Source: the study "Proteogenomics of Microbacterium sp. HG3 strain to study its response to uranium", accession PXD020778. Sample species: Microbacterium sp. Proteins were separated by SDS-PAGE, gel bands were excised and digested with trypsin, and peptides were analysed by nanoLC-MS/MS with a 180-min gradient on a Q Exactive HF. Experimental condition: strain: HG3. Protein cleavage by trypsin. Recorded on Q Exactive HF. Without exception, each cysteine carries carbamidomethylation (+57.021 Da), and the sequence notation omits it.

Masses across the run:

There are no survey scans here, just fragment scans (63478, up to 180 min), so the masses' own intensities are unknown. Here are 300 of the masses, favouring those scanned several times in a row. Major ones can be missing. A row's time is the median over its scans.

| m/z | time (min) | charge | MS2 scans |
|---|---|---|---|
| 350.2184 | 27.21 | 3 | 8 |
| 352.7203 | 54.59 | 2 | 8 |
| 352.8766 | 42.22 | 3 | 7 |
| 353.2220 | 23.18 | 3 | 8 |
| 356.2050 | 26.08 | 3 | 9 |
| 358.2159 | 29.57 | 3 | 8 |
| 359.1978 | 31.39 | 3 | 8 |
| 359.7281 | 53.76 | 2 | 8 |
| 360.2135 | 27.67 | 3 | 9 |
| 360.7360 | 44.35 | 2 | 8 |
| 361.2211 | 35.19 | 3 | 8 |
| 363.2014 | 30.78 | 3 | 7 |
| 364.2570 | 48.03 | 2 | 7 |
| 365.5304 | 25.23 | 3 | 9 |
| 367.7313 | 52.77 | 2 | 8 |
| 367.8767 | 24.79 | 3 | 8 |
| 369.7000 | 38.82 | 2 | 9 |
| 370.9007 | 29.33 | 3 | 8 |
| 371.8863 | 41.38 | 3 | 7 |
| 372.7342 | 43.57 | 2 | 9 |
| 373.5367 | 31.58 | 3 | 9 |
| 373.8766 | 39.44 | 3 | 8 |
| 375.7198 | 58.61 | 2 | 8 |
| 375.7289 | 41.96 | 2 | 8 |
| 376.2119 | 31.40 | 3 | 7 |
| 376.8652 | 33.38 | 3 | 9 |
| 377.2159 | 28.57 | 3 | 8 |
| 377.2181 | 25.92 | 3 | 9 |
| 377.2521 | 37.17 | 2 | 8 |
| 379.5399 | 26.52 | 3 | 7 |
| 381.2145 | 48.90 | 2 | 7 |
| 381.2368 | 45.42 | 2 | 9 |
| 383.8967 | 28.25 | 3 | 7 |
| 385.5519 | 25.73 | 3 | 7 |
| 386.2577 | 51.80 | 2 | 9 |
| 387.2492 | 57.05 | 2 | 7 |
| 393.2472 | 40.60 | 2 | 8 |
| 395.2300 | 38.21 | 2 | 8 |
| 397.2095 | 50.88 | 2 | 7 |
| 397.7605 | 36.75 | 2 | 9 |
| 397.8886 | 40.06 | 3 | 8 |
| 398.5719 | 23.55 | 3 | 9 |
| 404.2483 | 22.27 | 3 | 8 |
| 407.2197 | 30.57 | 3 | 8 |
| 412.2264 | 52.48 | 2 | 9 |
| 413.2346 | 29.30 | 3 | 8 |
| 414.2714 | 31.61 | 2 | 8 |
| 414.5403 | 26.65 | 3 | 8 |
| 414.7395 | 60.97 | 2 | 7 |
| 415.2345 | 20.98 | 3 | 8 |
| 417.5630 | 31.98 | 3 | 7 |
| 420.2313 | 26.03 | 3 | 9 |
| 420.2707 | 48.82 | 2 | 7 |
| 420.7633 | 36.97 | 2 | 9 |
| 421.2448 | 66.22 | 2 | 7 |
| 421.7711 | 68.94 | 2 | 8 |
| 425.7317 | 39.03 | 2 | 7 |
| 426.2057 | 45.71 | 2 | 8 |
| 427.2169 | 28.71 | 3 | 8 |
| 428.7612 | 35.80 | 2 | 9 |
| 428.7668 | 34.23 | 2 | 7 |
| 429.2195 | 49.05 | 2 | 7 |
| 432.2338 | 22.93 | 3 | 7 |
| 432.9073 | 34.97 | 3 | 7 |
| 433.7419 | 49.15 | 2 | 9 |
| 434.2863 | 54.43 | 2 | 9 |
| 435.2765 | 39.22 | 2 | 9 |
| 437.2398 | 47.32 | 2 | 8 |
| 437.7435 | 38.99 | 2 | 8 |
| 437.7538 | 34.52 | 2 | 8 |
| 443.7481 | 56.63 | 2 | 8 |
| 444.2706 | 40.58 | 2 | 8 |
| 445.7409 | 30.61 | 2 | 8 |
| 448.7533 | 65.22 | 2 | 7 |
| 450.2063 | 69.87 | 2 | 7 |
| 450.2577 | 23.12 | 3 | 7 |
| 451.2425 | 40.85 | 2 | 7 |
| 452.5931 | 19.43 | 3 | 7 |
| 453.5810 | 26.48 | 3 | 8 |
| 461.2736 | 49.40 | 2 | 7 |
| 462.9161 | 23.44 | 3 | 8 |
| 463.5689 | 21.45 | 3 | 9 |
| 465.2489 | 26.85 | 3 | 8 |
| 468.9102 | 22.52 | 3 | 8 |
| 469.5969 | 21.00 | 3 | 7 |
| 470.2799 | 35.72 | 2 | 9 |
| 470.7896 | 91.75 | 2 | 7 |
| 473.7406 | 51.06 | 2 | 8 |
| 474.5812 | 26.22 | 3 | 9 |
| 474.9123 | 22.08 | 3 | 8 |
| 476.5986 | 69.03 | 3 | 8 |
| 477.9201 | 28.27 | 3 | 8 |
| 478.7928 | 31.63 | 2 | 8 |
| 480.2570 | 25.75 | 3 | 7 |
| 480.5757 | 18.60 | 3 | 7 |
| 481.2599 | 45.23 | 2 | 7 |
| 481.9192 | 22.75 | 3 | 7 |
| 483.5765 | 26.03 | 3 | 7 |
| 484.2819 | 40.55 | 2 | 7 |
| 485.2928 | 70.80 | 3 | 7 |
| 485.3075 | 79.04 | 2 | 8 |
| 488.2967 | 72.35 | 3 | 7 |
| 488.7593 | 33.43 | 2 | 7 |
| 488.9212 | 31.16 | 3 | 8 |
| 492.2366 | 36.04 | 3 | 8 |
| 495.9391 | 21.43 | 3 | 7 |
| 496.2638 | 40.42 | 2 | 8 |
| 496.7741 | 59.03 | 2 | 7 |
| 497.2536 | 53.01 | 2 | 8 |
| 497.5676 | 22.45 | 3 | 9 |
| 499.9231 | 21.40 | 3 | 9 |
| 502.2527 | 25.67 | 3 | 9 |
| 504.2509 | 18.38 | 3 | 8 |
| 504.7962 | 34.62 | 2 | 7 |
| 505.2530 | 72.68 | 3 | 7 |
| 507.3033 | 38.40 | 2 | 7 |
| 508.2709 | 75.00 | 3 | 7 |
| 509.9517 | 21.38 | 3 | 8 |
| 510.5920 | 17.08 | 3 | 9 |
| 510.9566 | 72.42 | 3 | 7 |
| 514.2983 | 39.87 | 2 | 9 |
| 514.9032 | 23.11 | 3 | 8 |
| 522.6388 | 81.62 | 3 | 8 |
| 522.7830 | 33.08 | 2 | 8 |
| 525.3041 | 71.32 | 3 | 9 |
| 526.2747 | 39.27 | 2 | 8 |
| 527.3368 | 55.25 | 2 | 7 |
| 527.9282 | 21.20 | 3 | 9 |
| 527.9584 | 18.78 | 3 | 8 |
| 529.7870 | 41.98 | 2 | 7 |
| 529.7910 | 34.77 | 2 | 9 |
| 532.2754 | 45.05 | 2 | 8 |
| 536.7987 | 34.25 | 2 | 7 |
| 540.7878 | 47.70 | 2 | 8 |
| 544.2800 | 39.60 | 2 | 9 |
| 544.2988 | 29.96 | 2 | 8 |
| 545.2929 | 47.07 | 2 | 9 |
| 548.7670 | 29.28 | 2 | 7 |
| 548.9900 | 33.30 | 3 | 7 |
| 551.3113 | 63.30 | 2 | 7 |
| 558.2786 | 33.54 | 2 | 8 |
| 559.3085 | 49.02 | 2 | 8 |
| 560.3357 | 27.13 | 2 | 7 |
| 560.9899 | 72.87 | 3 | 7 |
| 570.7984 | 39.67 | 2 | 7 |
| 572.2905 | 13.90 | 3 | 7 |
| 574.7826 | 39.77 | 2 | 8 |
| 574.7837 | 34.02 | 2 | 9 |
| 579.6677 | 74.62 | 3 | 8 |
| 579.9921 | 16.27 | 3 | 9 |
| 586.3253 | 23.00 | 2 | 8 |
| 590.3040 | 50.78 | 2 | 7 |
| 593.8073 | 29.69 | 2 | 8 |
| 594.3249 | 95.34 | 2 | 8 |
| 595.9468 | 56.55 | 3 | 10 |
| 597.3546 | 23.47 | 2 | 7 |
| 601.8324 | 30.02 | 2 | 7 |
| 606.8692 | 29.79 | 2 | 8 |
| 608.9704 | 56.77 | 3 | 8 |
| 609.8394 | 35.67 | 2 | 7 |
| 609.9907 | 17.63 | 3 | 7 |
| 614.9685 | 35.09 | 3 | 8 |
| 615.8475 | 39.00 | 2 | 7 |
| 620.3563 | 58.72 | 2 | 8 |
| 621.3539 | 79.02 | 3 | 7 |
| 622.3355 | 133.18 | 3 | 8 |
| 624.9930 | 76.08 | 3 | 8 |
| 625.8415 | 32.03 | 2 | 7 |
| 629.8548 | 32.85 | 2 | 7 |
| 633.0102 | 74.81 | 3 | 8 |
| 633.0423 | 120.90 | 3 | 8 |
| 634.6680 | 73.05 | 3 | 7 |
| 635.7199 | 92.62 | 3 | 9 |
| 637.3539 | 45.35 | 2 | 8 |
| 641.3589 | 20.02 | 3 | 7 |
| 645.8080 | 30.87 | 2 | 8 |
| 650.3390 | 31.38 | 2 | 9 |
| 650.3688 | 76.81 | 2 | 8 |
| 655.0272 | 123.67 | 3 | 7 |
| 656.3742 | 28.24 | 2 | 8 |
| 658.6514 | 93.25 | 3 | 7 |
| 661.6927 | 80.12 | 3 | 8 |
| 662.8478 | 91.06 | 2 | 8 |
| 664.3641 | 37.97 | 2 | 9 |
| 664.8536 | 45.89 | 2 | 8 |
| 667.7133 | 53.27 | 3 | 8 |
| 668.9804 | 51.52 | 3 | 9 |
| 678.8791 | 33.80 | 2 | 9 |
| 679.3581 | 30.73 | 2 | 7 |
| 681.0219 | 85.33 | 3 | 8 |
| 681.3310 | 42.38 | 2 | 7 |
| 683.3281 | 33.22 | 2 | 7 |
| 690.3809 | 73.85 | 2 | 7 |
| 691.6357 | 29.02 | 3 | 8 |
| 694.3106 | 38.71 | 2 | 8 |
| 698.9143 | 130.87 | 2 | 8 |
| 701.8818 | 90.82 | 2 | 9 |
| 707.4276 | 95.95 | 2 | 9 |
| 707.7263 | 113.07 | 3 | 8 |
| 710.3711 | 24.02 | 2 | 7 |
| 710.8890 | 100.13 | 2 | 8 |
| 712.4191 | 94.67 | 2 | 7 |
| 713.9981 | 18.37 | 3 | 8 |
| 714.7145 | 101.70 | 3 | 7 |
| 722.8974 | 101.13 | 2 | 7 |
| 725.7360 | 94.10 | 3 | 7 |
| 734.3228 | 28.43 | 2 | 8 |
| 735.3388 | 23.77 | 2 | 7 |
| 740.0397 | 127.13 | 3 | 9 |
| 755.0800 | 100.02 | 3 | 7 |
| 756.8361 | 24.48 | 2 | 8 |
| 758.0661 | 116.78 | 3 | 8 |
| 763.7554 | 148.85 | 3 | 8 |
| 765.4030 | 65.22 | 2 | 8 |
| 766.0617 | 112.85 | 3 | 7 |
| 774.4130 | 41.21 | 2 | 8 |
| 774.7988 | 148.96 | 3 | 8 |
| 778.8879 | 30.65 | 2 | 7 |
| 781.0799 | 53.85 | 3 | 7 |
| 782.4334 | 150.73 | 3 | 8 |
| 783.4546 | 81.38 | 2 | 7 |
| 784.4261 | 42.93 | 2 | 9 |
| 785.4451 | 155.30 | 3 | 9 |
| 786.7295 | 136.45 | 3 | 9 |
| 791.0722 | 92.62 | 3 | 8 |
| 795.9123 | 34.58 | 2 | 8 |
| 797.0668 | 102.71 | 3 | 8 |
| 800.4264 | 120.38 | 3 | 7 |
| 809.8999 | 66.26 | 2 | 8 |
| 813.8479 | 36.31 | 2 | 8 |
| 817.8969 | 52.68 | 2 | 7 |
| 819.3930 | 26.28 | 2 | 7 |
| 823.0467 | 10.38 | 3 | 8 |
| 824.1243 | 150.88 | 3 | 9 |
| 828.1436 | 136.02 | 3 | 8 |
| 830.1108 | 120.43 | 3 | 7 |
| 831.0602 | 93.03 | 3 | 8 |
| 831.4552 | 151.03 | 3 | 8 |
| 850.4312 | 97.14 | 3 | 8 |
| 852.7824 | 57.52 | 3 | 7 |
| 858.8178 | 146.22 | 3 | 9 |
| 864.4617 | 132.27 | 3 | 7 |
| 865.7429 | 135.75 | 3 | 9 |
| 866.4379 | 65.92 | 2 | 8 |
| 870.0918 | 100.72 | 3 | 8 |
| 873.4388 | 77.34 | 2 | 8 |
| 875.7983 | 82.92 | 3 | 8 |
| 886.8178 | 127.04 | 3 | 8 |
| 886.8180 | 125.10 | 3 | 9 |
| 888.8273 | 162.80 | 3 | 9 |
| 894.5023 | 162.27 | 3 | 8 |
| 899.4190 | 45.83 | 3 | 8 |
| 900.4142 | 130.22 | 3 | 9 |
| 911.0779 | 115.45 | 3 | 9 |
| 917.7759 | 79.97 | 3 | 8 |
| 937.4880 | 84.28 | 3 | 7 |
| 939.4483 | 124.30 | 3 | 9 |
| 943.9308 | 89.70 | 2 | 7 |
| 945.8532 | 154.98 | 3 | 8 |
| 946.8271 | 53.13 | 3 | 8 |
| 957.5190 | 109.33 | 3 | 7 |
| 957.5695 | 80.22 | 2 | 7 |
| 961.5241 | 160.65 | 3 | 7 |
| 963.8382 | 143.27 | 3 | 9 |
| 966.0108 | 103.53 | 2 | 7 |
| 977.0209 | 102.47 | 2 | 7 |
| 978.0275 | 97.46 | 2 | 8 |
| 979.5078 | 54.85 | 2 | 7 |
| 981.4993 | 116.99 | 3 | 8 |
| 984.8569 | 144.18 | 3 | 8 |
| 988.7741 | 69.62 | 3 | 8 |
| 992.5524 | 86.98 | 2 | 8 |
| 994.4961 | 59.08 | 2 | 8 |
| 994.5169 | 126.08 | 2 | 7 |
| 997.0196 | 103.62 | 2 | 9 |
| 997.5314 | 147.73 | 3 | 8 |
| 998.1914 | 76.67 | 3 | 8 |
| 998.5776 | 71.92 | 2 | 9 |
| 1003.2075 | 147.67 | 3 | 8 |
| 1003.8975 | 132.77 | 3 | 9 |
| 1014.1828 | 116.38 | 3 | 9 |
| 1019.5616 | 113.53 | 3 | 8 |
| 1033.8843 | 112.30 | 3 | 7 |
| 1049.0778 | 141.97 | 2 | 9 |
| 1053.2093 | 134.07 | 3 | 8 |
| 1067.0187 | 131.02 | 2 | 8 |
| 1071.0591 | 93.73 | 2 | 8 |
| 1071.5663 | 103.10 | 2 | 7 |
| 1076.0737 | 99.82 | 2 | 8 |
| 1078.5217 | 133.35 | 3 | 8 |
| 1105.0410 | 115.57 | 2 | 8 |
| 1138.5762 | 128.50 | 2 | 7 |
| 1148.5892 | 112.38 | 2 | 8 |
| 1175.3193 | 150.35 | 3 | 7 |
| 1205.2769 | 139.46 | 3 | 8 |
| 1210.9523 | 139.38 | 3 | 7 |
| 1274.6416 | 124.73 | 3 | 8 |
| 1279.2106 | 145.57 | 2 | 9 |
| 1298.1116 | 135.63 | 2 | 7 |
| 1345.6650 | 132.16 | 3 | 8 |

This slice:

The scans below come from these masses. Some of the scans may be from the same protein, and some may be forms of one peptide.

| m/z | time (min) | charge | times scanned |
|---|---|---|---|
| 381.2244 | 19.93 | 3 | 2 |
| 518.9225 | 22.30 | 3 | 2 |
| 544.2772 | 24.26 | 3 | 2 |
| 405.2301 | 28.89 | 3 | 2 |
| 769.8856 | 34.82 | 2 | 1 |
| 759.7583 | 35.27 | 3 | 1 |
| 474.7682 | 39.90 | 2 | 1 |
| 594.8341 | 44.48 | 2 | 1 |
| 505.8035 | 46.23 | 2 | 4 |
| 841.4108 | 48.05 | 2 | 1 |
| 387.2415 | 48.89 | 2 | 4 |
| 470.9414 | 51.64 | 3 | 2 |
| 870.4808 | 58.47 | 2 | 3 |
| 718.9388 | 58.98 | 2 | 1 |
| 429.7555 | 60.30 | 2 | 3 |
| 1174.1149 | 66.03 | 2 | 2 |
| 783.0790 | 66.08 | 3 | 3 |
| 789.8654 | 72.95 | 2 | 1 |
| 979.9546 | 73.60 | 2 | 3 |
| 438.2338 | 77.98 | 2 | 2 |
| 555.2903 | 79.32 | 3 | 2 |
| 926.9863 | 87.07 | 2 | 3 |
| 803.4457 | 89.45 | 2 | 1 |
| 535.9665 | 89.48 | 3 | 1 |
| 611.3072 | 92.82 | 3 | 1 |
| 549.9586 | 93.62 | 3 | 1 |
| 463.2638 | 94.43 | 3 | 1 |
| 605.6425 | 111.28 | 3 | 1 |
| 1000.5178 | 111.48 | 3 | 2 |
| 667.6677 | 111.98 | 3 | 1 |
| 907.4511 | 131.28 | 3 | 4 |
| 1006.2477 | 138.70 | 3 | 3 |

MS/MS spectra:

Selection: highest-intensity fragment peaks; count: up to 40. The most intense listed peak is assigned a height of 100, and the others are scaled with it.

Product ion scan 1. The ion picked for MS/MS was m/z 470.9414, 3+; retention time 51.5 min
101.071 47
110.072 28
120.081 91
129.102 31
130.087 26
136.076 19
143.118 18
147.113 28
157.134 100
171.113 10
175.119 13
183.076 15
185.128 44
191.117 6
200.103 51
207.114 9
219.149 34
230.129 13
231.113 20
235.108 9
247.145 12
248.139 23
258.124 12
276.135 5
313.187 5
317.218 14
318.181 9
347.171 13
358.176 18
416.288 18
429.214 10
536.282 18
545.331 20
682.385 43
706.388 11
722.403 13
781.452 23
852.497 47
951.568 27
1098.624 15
Peak assignments:
- y1 +K, 147.113
- y3 +GL, 317.218
- y4 +V, 416.288
- y5 +E, 545.331
- y6 +H, 682.385
- y7 +V, 781.452
- y8 +A, 852.497
- y9 +V, 951.568
- y10 +F, 1098.624
- b2 +LA, 185.128
- b3 +Q, 313.187
- y1-H2O, 129.102
- y1-NH3, 130.087
- a2, 157.134
- internal-VA-CO, 143.118
- internal-VA, 171.113
- internal-AQ, 200.103
- internal-FV-CO, 219.149
- internal-FV, 247.145
- internal-QF-CO, 248.139
- internal-QF, 276.135
- internal-FVA, 318.181
- internal-AQF, 347.171
- imm. Q, 101.071
- imm. H, 110.072
- imm. F, 120.081
Possible sequences:
#1 LAQFVAVHEVGLK: confident
From: HSP90 family protein (F6W70_03250, A0AAD3X503, Microbacterium maritypicum)

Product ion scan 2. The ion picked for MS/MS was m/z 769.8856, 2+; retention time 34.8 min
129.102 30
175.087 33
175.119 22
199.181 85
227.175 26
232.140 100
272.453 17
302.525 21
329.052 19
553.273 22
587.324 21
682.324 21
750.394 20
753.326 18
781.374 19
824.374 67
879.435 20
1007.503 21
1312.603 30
Peak assignments:
- y1 +R, 175.119
- y2 +G, 232.140
- y6, 753.326
- y7 +A, 824.374
- y12, 1312.603
- b2 +LI, 227.175
- a2, 199.181
Possible sequences:
#1 LIDSTGKAQMFDGR: probable
From: DNA-directed RNA polymerase subunit beta (NMQ05_03935, A0ACD4B8C8, Microbacterium maritypicum)

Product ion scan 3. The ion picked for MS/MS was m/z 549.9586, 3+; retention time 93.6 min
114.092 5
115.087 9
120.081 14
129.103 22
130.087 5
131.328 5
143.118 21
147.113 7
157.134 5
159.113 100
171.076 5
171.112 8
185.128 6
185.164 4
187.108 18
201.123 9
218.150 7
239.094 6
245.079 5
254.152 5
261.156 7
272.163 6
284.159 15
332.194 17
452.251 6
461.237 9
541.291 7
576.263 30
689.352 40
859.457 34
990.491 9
Peak assignments:
- y1 +K, 147.113
- y2 +A, 218.150
- y3 +N, 332.194
- y4 +E, 461.237
- y5 +D, 576.263
- y6 +L, 689.352
- y8 +GL, 859.457
- y9 +M, 990.491
- b2 +SV, 187.108
- y1-H2O, 129.103
- y1-NH3, 130.087
- y2-NH3, 201.123
- a2, 159.113
- internal-AV-CO, 143.118
- internal-LA-CO, 157.134
- internal-AV, 171.112
- internal-LA, 185.128
- internal-DE, 245.079
- internal-SLA-H2O, 254.152
- internal-SLA, 272.163
Possible sequences:
#1 SVTSLAVMGLLDENAK: confident
From: Oligopeptide ABC transporter ATP-binding protein OppF (oppD, A0A4Y4B348, Microbacterium maritypicum)

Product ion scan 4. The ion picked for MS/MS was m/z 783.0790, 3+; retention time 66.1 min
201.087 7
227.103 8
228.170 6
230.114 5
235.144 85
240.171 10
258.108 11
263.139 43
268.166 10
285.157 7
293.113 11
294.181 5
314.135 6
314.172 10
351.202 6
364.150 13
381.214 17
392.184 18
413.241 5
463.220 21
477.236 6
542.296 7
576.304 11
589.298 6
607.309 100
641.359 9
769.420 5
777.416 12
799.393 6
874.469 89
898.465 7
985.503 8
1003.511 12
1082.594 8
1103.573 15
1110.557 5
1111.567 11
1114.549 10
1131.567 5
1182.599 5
Peak assignments:
- y2 +FK, 294.181
- y3 +S, 381.214
- y5 +PE, 607.309
- y7 +GI, 777.416
- y8 +P, 874.469
- y9 +E, 1003.511
- y10 +Q, 1131.567
- b2 +VY, 263.139
- b3 +E, 392.184
- b4 +A, 463.220
- b5 +I, 576.304
- b10, 1103.573
- y5-H2O, 589.298
- y9-H2O, 985.503
- y10-NH3, 1114.549
- a2, 235.144
- internal-EA, 201.087
- internal-EP, 227.103
- internal-VK, 228.170
- internal-QE-CO, 230.114
- internal-QE, 258.108
- internal-PGI, 268.166
- internal-YE, 293.113
- internal-PES, 314.135
- internal-EAI, 314.172
- internal-YEA, 364.150
- internal-EAIV, 413.241
- internal-YEAI, 477.236
Possible sequences:
#1 VYEAIVKGENIQEPGIPESFK: confident
From: DNA-directed RNA polymerase subunit beta (NMQ05_03935, A0ACD4B8C8, Microbacterium maritypicum)

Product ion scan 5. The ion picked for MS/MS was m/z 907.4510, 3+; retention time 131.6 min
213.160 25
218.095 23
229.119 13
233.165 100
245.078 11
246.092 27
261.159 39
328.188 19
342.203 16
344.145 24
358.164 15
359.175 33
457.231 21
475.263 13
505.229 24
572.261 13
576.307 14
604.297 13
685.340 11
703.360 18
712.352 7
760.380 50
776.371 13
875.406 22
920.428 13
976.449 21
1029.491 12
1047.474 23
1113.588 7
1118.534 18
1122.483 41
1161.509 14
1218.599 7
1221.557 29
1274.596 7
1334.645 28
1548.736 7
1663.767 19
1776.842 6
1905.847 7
Peak assignments:
- y8, 920.428
- y10 +SD, 1122.483
- y11 +V, 1221.557
- y12 +L, 1334.645
- y14 +DV, 1548.736
- b2 +FL, 261.159
- b4 +ED, 505.229
- b5 +V, 604.297
- a2, 233.165
- a5, 576.307
- internal-DVI, 328.188
- internal-IVE, 342.203
- internal-EDV, 344.145
- internal-LED, 358.164
- internal-LEDV, 457.231
Possible sequences:
#1 FLEDVIVEINDVLVSDHAGHQEEL: probable
From: a variant or close relative of ATP-grasp domain-containing protein (F6W70_14220, A0AAD3ZYL4, Microbacterium maritypicum)
Probably co-isolated: NMITGAAQM(+15.99)DGAILVVAATDGPMAQTR/3 at m/z 907.11, with b2 246.092, b3 359.175, y4 475.263, y6 703.360, y7 760.380, y8 875.406, y9 976.449, y11 1118.534

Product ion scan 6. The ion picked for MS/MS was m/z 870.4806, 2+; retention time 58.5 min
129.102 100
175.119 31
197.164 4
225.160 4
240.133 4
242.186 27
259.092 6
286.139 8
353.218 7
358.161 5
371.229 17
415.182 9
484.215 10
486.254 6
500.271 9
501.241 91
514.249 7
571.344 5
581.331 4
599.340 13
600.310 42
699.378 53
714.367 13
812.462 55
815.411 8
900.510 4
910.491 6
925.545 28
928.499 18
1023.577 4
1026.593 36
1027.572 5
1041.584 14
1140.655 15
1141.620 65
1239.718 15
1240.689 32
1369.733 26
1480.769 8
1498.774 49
Peak assignments:
- y1 +R, 175.119
- y4 +PND, 501.241
- y5 +V, 600.310
- y6 +V, 699.378
- y7 +I, 812.462
- y8 +L, 925.545
- y9 +T, 1026.593
- y10 +D, 1141.620
- y11 +V, 1240.689
- y12 +E, 1369.733
- y13 +E, 1498.774
- b2 +LK, 242.186
- b3 +E, 371.229
- b4 +E, 500.271
- b5 +V, 599.340
- b6 +D, 714.367
- b7 +T, 815.411
- b8 +L, 928.499
- b9 +I, 1041.584
- b10 +V, 1140.655
- b11 +V, 1239.718
- y4-NH3, 484.215
- y13-H2O, 1480.769
- b2-NH3, 225.160
- b3-H2O, 353.218
- b5-H2O, 581.331
- b8-H2O, 910.491
- b9-H2O, 1023.577
- a5, 571.344
- internal-EE, 259.092
- internal-EEV, 358.161
- internal-KEEV, 486.254
Possible sequences:
#1 LKEEVDTLIVVPNDR: confident
From: Cell division protein FtsZ (ftsZ, A0ACD4BA80, Microbacterium maritypicum)

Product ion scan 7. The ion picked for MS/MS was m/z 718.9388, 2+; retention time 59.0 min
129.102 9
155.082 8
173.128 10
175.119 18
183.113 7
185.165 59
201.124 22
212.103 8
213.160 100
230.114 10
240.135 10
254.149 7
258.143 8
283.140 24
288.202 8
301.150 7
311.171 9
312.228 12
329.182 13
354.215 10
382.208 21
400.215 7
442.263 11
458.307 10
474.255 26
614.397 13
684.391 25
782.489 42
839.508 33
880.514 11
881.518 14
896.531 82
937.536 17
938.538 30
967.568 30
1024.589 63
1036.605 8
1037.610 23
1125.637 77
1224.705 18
Peak assignments:
- y1 +R, 175.119
- y2 +I, 288.202
- y4 +AV, 458.307
- y6 +GV, 614.397
- y8 +PA, 782.489
- y9 +G, 839.508
- y10 +G, 896.531
- y11 +A, 967.568
- y12 +G, 1024.589
- y13 +T, 1125.637
- y14 +V, 1224.705
- b2 +VL, 213.160
- b3 +V, 312.228
- a2, 185.165
- internal-GP, 155.082
- internal-VT-CO, 173.128
- internal-VT-H2O, 183.113
- internal-VT, 201.124
- internal-GGP, 212.103
- internal-TGA, 230.114
- internal-VTG-H2O, 240.135
- internal-VTG, 258.143
- internal-AGGP, 283.140
- internal-VTGA, 329.182
Possible sequences:
#1 VLVTGAGGPAGVAVIR: probable
From: ATP-grasp domain-containing protein (F6W70_14220, A0AAD3ZYL4, Microbacterium maritypicum)

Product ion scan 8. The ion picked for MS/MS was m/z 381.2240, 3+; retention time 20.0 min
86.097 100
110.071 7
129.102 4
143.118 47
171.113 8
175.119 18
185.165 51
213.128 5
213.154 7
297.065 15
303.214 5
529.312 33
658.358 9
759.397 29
Peak assignments:
- y1 +R, 175.119
- y2 +K, 303.214
- y4 +PE, 529.312
- y5 +E, 658.358
- y6 +T, 759.397
- a2, 185.165
- internal-GI-CO, 143.118
- internal-GI, 171.113
- imm. L/I, 86.097
Possible sequences:
#1 LVGITEPEKR: confident
From: Oligopeptide ABC transporter ATP-binding protein OppF (oppD, A0A4Y4B348, Microbacterium maritypicum)

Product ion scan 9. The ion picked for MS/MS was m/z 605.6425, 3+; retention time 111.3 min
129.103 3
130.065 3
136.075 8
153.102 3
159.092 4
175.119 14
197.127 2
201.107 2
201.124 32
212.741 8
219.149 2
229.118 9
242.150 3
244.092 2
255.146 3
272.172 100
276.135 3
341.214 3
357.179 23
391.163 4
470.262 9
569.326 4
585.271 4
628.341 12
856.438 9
Peak assignments:
- y1 +R, 175.119
- y2 +P, 272.172
- y6, 628.341
- y8 +PM, 856.438
- b2 +DI, 229.118
- b3 +Q, 357.179
- b4 +I, 470.262
- b5 +V, 569.326
- y2-NH3, 255.146
- a2, 201.124
- internal-IQ, 242.150
- internal-QD, 244.092
- internal-FQ, 276.135
- internal-FQD, 391.163
- internal-PMGALD, 585.271
Possible sequences:
#1 DIQIVFQDPMGALDPR: confident
From: Oligopeptide ABC transporter ATP-binding protein OppF (oppD, A0A4Y4B348, Microbacterium maritypicum)

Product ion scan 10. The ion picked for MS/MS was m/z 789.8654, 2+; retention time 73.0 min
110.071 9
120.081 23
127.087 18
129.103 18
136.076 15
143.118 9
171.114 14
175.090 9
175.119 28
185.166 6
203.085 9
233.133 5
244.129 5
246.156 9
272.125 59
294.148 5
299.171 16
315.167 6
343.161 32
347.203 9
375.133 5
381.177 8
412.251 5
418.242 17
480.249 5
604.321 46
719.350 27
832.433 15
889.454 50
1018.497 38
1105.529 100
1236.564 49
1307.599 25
Peak assignments:
- y1 +R, 175.119
- y2 +A, 246.156
- y3 +T, 347.203
- y4 +A, 418.242
- y5 +W, 604.321
- y6 +D, 719.350
- y7 +L, 832.433
- y8 +G, 889.454
- y9 +E, 1018.497
- y10 +S, 1105.529
- y11 +M, 1236.564
- y12 +A, 1307.599
- b3 +GDV, 272.125
- b4 +A, 343.161
- a3, 244.129
- a4, 315.167
- internal-VA-CO, 143.118
- internal-VA, 171.114
- internal-AM-CO, 175.090
- internal-AM, 203.085
Possible sequences:
#1 GDVAMSEGLDWATAR: confident

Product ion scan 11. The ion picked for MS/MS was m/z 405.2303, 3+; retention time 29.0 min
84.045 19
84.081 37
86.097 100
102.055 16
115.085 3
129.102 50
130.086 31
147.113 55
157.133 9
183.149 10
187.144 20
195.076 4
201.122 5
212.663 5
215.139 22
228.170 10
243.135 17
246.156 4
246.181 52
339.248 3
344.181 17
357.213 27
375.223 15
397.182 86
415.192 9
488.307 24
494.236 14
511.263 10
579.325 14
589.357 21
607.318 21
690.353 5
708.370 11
Peak assignments:
- y1 +K, 147.113
- y2 +V, 246.181
- y3 +E, 375.223
- y4 +L, 488.307
- y5 +T, 589.357
- b3 +EER, 415.192
- y1-H2O, 129.102
- y1-NH3, 130.086
- y2-H2O, 228.170
- y3-H2O, 357.213
- b3-H2O, 397.182
- b4-H2O, 494.236
- b5-H2O, 607.318
- b6-H2O, 708.370
- a1, 102.055
- internal-IT-CO, 187.144
- internal-IT, 215.139
- internal-LE, 243.135
- internal-TLE, 344.181
- imm. E-H2O, 84.045
- imm. K-NH3, 84.081
- imm. L/I, 86.097
Possible sequences:
#1 EERPITLEVK: confident
From: Oligopeptide ABC transporter ATP-binding protein OppF (oppD, A0A4Y4B348, Microbacterium maritypicum)

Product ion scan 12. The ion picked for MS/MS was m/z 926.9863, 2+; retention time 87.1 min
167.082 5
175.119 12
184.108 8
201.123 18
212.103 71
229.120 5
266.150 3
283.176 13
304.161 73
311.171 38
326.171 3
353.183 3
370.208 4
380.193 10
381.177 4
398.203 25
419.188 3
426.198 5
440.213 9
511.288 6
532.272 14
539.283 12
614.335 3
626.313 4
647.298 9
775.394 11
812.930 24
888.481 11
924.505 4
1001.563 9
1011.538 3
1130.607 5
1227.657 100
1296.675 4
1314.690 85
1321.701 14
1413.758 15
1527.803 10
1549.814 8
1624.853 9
Peak assignments:
- y1 +R, 175.119
- y2 +E, 304.161
- y3 +D, 419.188
- y4 +L, 532.272
- y5 +D, 647.298
- y6 +K, 775.394
- y7 +L, 888.481
- y8 +L, 1001.563
- y9 +E, 1130.607
- y10 +P, 1227.657
- y10^2, 614.335
- y11 +S, 1314.690
- y12 +V, 1413.758
- y13 +N, 1527.803
- y14 +P, 1624.853
- y14^2, 812.930
- b2 +DL, 229.120
- b3 +P, 326.171
- b4 +N, 440.213
- b5 +V, 539.283
- b6 +S, 626.313
- b12, 1321.701
- b14 +LD, 1549.814
- y11-H2O, 1296.675
- a2, 201.123
- a5, 511.288
- internal-PN-CO, 184.108
- internal-PN, 212.103
- internal-PNV, 311.171
- internal-PNVS, 398.203
Possible sequences:
#1 DLPNVSPELLKDLDER: confident
From: DNA-directed RNA polymerase subunit beta (NMQ05_03935, A0ACD4B8C8, Microbacterium maritypicum)

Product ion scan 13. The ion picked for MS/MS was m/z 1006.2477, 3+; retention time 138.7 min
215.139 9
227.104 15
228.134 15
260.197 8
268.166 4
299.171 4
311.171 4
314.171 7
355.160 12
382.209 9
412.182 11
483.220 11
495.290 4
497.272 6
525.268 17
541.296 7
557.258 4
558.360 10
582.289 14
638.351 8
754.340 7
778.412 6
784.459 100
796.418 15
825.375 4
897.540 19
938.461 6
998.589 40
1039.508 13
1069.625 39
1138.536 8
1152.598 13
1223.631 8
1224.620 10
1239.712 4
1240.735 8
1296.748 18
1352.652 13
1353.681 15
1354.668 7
Peak assignments: no ion series assigned
Possible sequences: unknown

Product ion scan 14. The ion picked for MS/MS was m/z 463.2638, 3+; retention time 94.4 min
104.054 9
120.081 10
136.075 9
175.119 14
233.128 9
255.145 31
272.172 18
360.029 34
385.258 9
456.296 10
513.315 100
Peak assignments:
- y1 +R, 175.119
- y2 +P, 272.172
- y3 +I, 385.258
- y4 +A, 456.296
- y5 +G, 513.315
- y2-NH3, 255.145
- imm. M, 104.054
- imm. Y, 136.075
Possible sequences:
#1 MPYSIGLLGAIPR: probable
From: Oligopeptide ABC transporter ATP-binding protein OppF (oppD, A0A4Y4B348, Microbacterium maritypicum)

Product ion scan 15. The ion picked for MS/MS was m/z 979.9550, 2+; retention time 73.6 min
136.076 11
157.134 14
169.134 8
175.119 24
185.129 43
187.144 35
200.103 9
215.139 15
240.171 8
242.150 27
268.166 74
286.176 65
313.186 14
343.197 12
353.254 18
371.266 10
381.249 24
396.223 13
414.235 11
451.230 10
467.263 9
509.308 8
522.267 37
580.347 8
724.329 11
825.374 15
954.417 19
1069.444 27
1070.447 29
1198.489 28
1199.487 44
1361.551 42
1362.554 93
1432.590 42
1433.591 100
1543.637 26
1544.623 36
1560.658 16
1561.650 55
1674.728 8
Peak assignments:
- y1 +R, 175.119
- y3 +FE, 451.230
- y4 +A, 522.267
- y6 +SD, 724.329
- y7 +T, 825.374
- y8 +E, 954.417
- y9 +D, 1069.444
- y10 +E, 1198.489
- y11 +Y, 1361.551
- y12 +A, 1432.590
- y13 +Q, 1560.658
- b2 +LA, 185.129
- b3 +T, 286.176
- b3-H2O, 268.166
- b4-H2O, 381.249
- b5-H2O, 509.308
- b6-H2O, 580.347
- a2, 157.134
- internal-TI-CO, 187.144
- internal-QA, 200.103
- internal-TI, 215.139
- internal-IQ, 242.150
- internal-IQA, 313.186
- internal-TIQ, 343.197
- internal-ATIQ, 414.235
- imm. Y, 136.076
- y9 13C, 1070.447
Possible sequences:
#1 LATIQAYEDETSDAFER: confident

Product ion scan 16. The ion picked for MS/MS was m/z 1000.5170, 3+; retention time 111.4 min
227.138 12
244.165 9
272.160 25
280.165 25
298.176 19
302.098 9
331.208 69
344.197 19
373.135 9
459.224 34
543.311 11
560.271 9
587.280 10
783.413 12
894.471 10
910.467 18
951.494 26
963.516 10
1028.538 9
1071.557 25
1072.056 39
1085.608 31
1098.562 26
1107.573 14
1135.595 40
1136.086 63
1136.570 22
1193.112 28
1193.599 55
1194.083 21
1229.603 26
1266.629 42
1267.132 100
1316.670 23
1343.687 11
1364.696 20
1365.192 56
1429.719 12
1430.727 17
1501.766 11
Peak assignments:
- y3 +GVR, 331.208
- y10, 1085.608
- y10^2, 543.311
- y18^2, 963.516
- y20^2 +SE, 1071.557
- y22^2 +GA, 1135.595
- y23^2 +D, 1193.112
- y24^2 +F, 1266.629
- y26^2 +PV, 1364.696
- b3 +VAT, 272.160
- y7-NH3, 783.413
- y21-NH3^2, 1098.562
- a3, 244.165
- internal-TPV-H2O, 280.165
- internal-TPV, 298.176
- internal-PVF, 344.197
- internal-PVFD, 459.224
- internal-PVFDGA, 587.280
- y20^2 13C, 1072.056
- y24^2 13C, 1267.132
- y26^2 13C, 1365.192
Possible sequences:
#1 VATPVFDGASEEEIAGLLDATIPTRDGVR: probable
From: DNA-directed RNA polymerase subunit beta (NMQ05_03935, A0ACD4B8C8, Microbacterium maritypicum)

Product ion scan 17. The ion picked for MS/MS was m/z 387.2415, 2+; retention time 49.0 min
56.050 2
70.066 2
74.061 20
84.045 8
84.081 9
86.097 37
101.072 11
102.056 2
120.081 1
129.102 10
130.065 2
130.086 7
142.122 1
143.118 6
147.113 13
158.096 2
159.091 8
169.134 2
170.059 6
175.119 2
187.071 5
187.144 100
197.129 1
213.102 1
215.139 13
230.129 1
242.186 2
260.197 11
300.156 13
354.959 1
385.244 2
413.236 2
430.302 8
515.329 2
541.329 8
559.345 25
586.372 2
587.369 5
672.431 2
Peak assignments:
- y1 +K, 147.113
- y2 +L, 260.197
- y4 +GL, 430.302
- y5 +E, 559.345
- y6 +L, 672.431
- b2 +TL, 215.139
- y1-H2O, 129.102
- y1-NH3, 130.086
- y2-H2O, 242.186
- y5-H2O, 541.329
- b2-H2O, 197.129
- a1, 74.061
- a2, 187.144
- internal-EG, 187.071
- internal-LEG, 300.156
- internal-LEGL, 413.236
- imm. E-H2O, 84.045
- imm. K-NH3, 84.081
- imm. L/I, 86.097
- imm. E, 102.056
Possible sequences:
#1 TLEGLLK: confident

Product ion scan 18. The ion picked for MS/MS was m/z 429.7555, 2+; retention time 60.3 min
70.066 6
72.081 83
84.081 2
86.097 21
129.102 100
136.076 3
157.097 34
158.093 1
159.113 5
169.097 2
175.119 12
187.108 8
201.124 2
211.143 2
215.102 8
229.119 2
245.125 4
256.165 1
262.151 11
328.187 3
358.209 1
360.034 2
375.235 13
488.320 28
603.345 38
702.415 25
Peak assignments:
- y1 +R, 175.119
- y2 +S, 262.151
- y3 +L, 375.235
- y4 +L, 488.320
- y5 +D, 603.345
- y6 +V, 702.415
- b2 +GV, 157.097
- b3 +V, 256.165
- y1-NH3, 158.093
- y2-NH3, 245.125
- y3-NH3, 358.209
- a2, 129.102
- internal-VD-CO, 187.108
- internal-LS, 201.124
- internal-VD, 215.102
- internal-DL, 229.119
- internal-VDL, 328.187
- imm. V, 72.081
- imm. L/I, 86.097
Possible sequences:
#1 GVVDLLSR: confident
From: HSP90 family protein (F6W70_03250, A0AAD3X503, Microbacterium maritypicum)

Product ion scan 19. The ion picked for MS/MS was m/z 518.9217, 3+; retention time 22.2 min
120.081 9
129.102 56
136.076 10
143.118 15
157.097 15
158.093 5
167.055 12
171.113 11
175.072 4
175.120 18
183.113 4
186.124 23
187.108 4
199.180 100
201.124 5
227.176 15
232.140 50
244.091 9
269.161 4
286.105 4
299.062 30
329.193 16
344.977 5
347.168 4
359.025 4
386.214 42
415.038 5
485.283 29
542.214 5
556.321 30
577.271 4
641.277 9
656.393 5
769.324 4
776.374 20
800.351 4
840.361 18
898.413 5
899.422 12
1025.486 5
Against scan 2, this peptide measures about 15.99 Da heavier. The peaks in common include that scan's b2, y1 and y2. Shifted by that mass: that scan's y6 to 769.324, y7 to 840.361.
Peak assignments:
- y1 +R, 175.120
- y2 +G, 232.140
- y3 +D, 347.168
- y5 +M(+15.99)F, 641.277
- y6 +Q, 769.324
- y7 +A, 840.361
- y9 +GK, 1025.486
- b2 +LI, 227.176
- y1-NH3, 158.093
- y5-CH4SO, 577.271
- y7-CH4SO, 776.374
- a2, 199.180
- imm. F, 120.081
Possible sequences:
#1 LIDSTGKAQM(+15.99)FDGR: probable
From: DNA-directed RNA polymerase subunit beta (NMQ05_03935, A0ACD4B8C8, Microbacterium maritypicum)
Probably co-isolated: EKPQEGEVVAVGPGR/3 at m/z 517.94, with y3 329.193, y4 386.214, y5 485.283, y6 556.321

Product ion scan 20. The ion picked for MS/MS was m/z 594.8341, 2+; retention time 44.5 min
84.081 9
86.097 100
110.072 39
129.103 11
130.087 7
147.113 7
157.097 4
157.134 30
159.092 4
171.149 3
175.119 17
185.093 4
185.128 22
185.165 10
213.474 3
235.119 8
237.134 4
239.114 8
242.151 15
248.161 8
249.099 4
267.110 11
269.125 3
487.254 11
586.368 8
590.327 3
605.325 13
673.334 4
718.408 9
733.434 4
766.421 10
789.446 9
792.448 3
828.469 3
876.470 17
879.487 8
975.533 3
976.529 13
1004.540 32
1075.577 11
Peak assignments:
- y1 +R, 175.119
- y5, 605.325
- y6 +L, 718.408
- y7 +A, 789.446
- y8 +S, 876.470
- y10 +GA, 1004.540
- y11 +A, 1075.577
- b2 +IA, 185.128
- b3 +G, 242.151
- y4-NH3, 487.254
- a2, 157.134
- imm. L/I, 86.097
Possible sequences:
#1 IAGASALTLSER: confident

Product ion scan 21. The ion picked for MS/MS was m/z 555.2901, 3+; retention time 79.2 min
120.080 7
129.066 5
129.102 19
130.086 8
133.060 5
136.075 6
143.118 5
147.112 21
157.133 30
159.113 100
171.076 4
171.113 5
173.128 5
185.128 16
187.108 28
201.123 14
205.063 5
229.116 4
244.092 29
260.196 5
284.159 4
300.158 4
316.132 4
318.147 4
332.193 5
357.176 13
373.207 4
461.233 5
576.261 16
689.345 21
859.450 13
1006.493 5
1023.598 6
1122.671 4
Relative to scan 3, the neutral mass is about 15.99 Da heavier. Shared peaks include that scan's b2, y1, y3, y4, y5, y6 and y8. Moved by the same mass: that scan's y9 to 1006.493.
Peak assignments:
- y1 +K, 147.112
- y3 +NA, 332.193
- y4 +E, 461.233
- y5 +D, 576.261
- y6 +L, 689.345
- y8 +GL, 859.450
- y9 +M(+15.99), 1006.493
- b2 +SV, 187.108
- y1-H2O, 129.102
- y1-NH3, 130.086
- y2-NH3, 201.123
- b4-H2O, 357.176
- a2, 159.113
- internal-AV-CO, 143.118
- internal-LA-CO, 157.133
- internal-AV, 171.113
- internal-LA, 185.128
- internal-M(+15.99)G, 205.063
- internal-LD, 229.116
- internal-EN, 244.092
- internal-AVM(+15.99), 318.147
- internal-TSLA, 373.207
Possible sequences:
#1 SVTSLAVM(+15.99)GLLDENAK: confident
From: Oligopeptide ABC transporter ATP-binding protein OppF (oppD, A0A4Y4B348, Microbacterium maritypicum)

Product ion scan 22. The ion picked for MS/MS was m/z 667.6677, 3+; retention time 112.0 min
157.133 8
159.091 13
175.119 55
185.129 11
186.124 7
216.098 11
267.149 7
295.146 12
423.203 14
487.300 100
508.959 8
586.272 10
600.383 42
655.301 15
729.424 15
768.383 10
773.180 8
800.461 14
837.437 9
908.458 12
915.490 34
Peak assignments:
- y1 +R, 175.119
- y5, 487.300
- y6 +L, 600.383
- y7 +E, 729.424
- y8 +A, 800.461
- y9 +D, 915.490
- b2 +FF, 295.146
- b3 +Q, 423.203
- b4 +Y, 586.272
- a2, 267.149
- internal-AL-CO, 157.133
- internal-AL, 185.129
- internal-TN, 216.098
- imm. W, 159.091
Possible sequences:
#1 FFQYWTNVDAELGAALR: confident

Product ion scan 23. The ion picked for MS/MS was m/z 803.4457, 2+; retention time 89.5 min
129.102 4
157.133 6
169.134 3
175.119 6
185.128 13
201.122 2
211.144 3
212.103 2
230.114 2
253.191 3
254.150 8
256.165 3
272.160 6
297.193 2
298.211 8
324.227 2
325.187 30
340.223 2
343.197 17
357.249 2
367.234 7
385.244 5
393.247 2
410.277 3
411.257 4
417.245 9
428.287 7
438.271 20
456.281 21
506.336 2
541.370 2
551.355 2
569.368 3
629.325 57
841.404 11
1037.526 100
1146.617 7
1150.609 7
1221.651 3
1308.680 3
Peak assignments:
- y1 +R, 175.119
- y3 +IE, 417.245
- y5 +PD, 629.325
- y7 +PD, 841.404
- y9 +PV, 1037.526
- y10 +I, 1150.609
- y11 +A, 1221.651
- y12 +S, 1308.680
- b2 +AL, 185.128
- b3 +L, 298.211
- b4 +S, 385.244
- b5 +A, 456.281
- b6 +I, 569.368
- b4-H2O, 367.234
- b5-H2O, 438.271
- b6-H2O, 551.355
- a2, 157.133
- a4, 357.249
- a5, 428.287
- a6, 541.370
- internal-LS, 201.122
- internal-IP, 211.144
- internal-LSA-H2O, 254.150
- internal-LSA, 272.160
Possible sequences:
#1 ALLSAIPVPDPDIER: confident
From: Oligopeptide ABC transporter ATP-binding protein OppF (oppD, A0A4Y4B348, Microbacterium maritypicum)

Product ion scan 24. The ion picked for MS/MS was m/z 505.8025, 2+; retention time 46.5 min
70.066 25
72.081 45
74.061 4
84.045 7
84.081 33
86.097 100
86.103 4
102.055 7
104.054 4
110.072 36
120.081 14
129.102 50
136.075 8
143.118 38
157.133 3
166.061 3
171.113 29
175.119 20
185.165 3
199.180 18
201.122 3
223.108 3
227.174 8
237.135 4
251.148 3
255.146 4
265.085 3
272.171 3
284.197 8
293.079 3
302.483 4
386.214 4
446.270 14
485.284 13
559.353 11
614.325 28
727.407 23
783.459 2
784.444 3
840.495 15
Peak assignments:
- y1 +R, 175.119
- y2 +P, 272.171
- y3 +N, 386.214
- y4 +V, 485.284
- y5 +E, 614.325
- y6 +L, 727.407
- y7 +L, 840.495
- b2 +AV, 171.113
- b3 +L, 284.197
- y2-NH3, 255.146
- a2, 143.118
- internal-LL-CO, 199.180
- internal-LL, 227.174
- imm. P, 70.066
- imm. V, 72.081
- imm. E-H2O, 84.045
- imm. L/I, 86.097
- imm. E, 102.055
Possible sequences:
#1 AVLLEVNPR: confident
From: ATP-grasp domain-containing protein (F6W70_14220, A0AAD3ZYL4, Microbacterium maritypicum)

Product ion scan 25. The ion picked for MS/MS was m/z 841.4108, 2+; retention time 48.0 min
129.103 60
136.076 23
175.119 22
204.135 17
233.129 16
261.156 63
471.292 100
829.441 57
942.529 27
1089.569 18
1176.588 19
Peak assignments:
- y2 +GK, 204.135
- y3 +G, 261.156
- y5 +PL, 471.292
- y8 +TQQ(+0.98), 829.441
- y9 +I, 942.529
- y10 +M(+15.99), 1089.569
- y11 +S, 1176.588
- y1-H2O, 129.103
- imm. Y, 136.076
Possible sequences:
#1 STGPYSM(+15.99)ITQQ(+0.98)PLGGK: possible
#2 STGPYSM(+15.99)ITQ(+0.98)QPLGGK: possible
From: DNA-directed RNA polymerase subunit beta (NMQ05_03935, A0ACD4B8C8, Microbacterium maritypicum)

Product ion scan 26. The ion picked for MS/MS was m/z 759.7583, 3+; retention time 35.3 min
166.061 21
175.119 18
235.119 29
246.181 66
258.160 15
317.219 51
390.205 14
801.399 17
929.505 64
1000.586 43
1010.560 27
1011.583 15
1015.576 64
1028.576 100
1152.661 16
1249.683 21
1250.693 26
Peak assignments:
- y2 +VK, 246.181
- y3 +A, 317.219
- y10, 1015.576
- y12 +PH, 1249.683
- b8, 929.505
- b9 +V, 1028.576
- b9-H2O, 1010.560
- internal-PH, 235.119
- y12 13C, 1250.693
Possible sequences:
#1 EVRDTSLKVPHGEQGTIIAVK: probable
From: DNA-directed RNA polymerase subunit beta (NMQ05_03935, A0ACD4B8C8, Microbacterium maritypicum)

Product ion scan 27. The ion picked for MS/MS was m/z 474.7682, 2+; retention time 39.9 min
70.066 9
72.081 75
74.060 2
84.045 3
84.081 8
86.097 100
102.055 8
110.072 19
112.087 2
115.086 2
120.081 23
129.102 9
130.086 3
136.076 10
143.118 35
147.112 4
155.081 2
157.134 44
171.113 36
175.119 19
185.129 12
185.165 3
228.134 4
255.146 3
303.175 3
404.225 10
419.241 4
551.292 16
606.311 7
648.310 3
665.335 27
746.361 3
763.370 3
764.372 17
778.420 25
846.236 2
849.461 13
Peak assignments:
- y1 +R, 175.119
- y2 +Q, 303.175
- y3 +T, 404.225
- y4 +F, 551.292
- y5 +N, 665.335
- y6 +L, 778.420
- y7 +A, 849.461
- b2 +VA, 171.113
- y5-NH3, 648.310
- a2, 143.118
- internal-AL-CO, 157.134
- internal-AL, 185.129
- internal-LN, 228.134
- imm. V, 72.081
- imm. T, 74.060
- imm. Q-NH3, 84.045
- imm. L/I, 86.097
- imm. R-NH3, 112.087
- imm. F, 120.081
Possible sequences:
#1 VALNFTQR: confident
From: Carboxylating nicotinate-nucleotide diphosphorylase (nadC, A0ACD4B2M2, Microbacterium maritypicum)

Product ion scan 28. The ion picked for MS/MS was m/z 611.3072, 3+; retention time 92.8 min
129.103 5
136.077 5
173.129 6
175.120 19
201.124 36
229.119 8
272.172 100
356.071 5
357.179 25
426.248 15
Peak assignments:
- y1 +R, 175.120
- y2 +P, 272.172
- b2 +DI, 229.119
- b3 +Q, 357.179
- a2, 201.124
Possible sequences:
#1 DIQIVFQDPM(+15.99)GALDPR via the M+1 peak: likely
From: Oligopeptide ABC transporter ATP-binding protein OppF (oppD, A0A4Y4B348, Microbacterium maritypicum), if the peptide is right

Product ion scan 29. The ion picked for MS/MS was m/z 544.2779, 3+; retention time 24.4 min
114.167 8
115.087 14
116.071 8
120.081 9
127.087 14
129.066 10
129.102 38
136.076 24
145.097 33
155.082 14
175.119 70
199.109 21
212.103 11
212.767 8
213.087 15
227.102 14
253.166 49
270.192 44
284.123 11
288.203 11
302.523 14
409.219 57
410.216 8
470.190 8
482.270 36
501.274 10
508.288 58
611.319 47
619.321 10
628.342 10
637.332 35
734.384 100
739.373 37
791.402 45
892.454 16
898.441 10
Peak assignments:
- y1 +R, 175.119
- y3 +YA, 409.219
- y4 +V, 508.288
- y5 +E, 637.332
- y6 +P, 734.384
- y7 +G, 791.402
- y8 +T, 892.454
- b2 +LR, 270.192
- b4 +PD, 482.270
- b5 +E, 611.319
- b6 +Q, 739.373
- y5-H2O, 619.321
- b2-NH3, 253.166
- b2-NH3^2, 127.087
- internal-GP, 155.082
- internal-PE-CO, 199.109
- internal-PD, 213.087
- internal-PE, 227.102
- internal-GPE, 284.123
- internal-PDEQ, 470.190
- imm. Y, 136.076
Possible sequences:
#1 LRPDEQTGPEVYAR: confident

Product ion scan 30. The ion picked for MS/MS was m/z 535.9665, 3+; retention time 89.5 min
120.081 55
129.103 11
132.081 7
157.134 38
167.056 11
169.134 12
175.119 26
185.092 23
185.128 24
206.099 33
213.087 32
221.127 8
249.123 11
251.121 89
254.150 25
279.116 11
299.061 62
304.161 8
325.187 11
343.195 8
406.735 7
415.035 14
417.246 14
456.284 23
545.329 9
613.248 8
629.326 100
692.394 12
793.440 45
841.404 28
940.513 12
Same neutral mass as scan 23, at another charge and at about the same time. Shared peaks include that scan's b2, b5, y1, y3, y5 and y7.
Peak assignments:
- y1 +R, 175.119
- y2 +E, 304.161
- y3 +I, 417.246
- y5 +PD, 629.326
- y7 +PD, 841.404
- b2 +AL, 185.128
- b5 +LSA, 456.284
- a2, 157.134
Possible sequences:
#1 ALLSAIPVPDPDIER: confident
From: Oligopeptide ABC transporter ATP-binding protein OppF (oppD, A0A4Y4B348, Microbacterium maritypicum)

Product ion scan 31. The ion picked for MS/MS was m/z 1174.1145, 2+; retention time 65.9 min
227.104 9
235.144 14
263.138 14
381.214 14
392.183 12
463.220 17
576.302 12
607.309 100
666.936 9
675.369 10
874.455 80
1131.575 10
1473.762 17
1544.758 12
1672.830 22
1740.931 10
The same neutral mass as scan 4, in a different charge state and at about the same time. The peaks in common include that scan's b2, b3, b4, b5, y3, y5, y8 and y10.
Peak assignments:
- y3 +SFK, 381.214
- y5 +PE, 607.309
- y8 +PGI, 874.455
- y10 +QE, 1131.575
- y14, 1544.758
- y15 +K, 1672.830
- b2 +VY, 263.138
- b3 +E, 392.183
- b4 +A, 463.220
- b5 +I, 576.302
- b6 +V, 675.369
- b13, 1473.762
- b16 +PGI, 1740.931
- a2, 235.144
- internal-EP, 227.104
Possible sequences:
#1 VYEAIVKGENIQEPGIPESFK: confident
From: DNA-directed RNA polymerase subunit beta (NMQ05_03935, A0ACD4B8C8, Microbacterium maritypicum)

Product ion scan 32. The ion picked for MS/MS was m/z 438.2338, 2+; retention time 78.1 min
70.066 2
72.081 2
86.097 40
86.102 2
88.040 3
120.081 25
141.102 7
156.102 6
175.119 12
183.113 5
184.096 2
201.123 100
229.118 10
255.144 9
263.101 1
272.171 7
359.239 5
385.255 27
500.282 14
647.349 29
Peak assignments:
- y1 +R, 175.119
- y2 +P, 272.171
- y3 +L, 385.255
- y4 +D, 500.282
- y5 +F, 647.349
- b2 +DI, 229.118
- y2-NH3, 255.144
- a1, 88.040
- a2, 201.123
- internal-FD, 263.101
- imm. P, 70.066
- imm. L/I, 86.097
- imm. F, 120.081
Possible sequences:
#1 DIFDLPR: confident
From: HSP90 family protein (F6W70_03250, A0AAD3X503, Microbacterium maritypicum)

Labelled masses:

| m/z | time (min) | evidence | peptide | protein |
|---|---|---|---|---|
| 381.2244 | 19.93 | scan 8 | LVGITEPEKR | oppD |
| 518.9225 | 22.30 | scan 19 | LIDSTGKAQM(+15.99)FDGR | DNA-directed RNA polymerase subunit beta (A0ACD4B8C8) |
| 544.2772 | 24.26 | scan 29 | LRPDEQTGPEVYAR | - |
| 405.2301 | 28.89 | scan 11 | EERPITLEVK | oppD |
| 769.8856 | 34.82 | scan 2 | LIDSTGKAQMFDGR | DNA-directed RNA polymerase subunit beta (A0ACD4B8C8) |
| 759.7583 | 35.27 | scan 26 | EVRDTSLKVPHGEQGTIIAVK | DNA-directed RNA polymerase subunit beta (A0ACD4B8C8) |
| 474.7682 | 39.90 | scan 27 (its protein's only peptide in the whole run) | VALNFTQR | nadC (rests on one peptide) |
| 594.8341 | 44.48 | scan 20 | IAGASALTLSER | - |
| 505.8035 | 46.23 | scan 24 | AVLLEVNPR | ATP-grasp domain-containing protein (A0AAD3ZYL4) |
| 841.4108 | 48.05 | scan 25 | STGPYSM(+15.99)ITQQ(+0.98)PLGGK (site uncertain) | DNA-directed RNA polymerase subunit beta (A0ACD4B8C8) |
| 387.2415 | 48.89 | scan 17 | TLEGLLK | - |
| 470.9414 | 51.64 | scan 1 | LAQFVAVHEVGLK | HSP90 family protein (A0AAD3X503) |
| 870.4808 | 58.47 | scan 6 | LKEEVDTLIVVPNDR | ftsZ |
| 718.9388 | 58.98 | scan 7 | VLVTGAGGPAGVAVIR | ATP-grasp domain-containing protein (A0AAD3ZYL4) |
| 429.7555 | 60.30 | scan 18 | GVVDLLSR | HSP90 family protein (A0AAD3X503) |
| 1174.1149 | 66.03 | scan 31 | VYEAIVKGENIQEPGIPESFK | DNA-directed RNA polymerase subunit beta (A0ACD4B8C8) |
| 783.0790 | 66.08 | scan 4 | VYEAIVKGENIQEPGIPESFK | DNA-directed RNA polymerase subunit beta (A0ACD4B8C8) |
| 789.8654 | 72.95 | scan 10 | GDVAMSEGLDWATAR | - |
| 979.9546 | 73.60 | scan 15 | LATIQAYEDETSDAFER | - |
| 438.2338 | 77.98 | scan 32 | DIFDLPR | HSP90 family protein (A0AAD3X503) |
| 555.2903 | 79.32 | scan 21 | SVTSLAVM(+15.99)GLLDENAK | oppD |
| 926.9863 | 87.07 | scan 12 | DLPNVSPELLKDLDER | DNA-directed RNA polymerase subunit beta (A0ACD4B8C8) |
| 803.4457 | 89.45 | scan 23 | ALLSAIPVPDPDIER | oppD |
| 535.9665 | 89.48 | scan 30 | ALLSAIPVPDPDIER | oppD |
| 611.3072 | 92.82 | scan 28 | DIQIVFQDPM(+15.99)GALDPR via the M+1 peak (uncertain) | oppD, if the peptide is right |
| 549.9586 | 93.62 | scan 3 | SVTSLAVMGLLDENAK | oppD |
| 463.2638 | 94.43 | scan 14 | MPYSIGLLGAIPR | oppD |
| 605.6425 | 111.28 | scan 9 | DIQIVFQDPMGALDPR | oppD |
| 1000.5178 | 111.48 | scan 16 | VATPVFDGASEEEIAGLLDATIPTRDGVR | DNA-directed RNA polymerase subunit beta (A0ACD4B8C8) |
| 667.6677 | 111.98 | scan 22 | FFQYWTNVDAELGAALR | - |
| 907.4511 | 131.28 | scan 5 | FLEDVIVEINDVLVSDHAGHQEEL | a variant or close relative of ATP-grasp domain-containing protein (A0AAD3ZYL4) |
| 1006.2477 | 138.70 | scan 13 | unknown | - |

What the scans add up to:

- Scans 1, 18 and 32: 3 peptides of HSP90 family protein (F6W70_03250, A0AAD3X503, Microbacterium maritypicum). These scans cover residues 21-28, 102-108 and 344-356 of its 614 residues.
- Scans 2, 4, 12, 16, 19, 25, 26 and 31: 6 peptides of DNA-directed RNA polymerase subunit beta (NMQ05_03935, A0ACD4B8C8, Microbacterium maritypicum). These scans cover residues 764-779, 823-843, 962-1004, 1035-1050 and 1092-1112 of its 1167 residues.
- Scans 3, 8, 9, 11, 14, 21, 23 and 30: 6 peptides of Oligopeptide ABC transporter ATP-binding protein OppF (oppD, A0A4Y4B348, Microbacterium maritypicum). These scans cover residues 48-63, 137-146, 247-259, 354-363, 450-465 and 609-623 of its 642 residues. Scan 28 may belong here too.
- Scans 5, 7 and 24: 3 peptides of ATP-grasp domain-containing protein (F6W70_14220, A0AAD3ZYL4, Microbacterium maritypicum) or of its close relatives.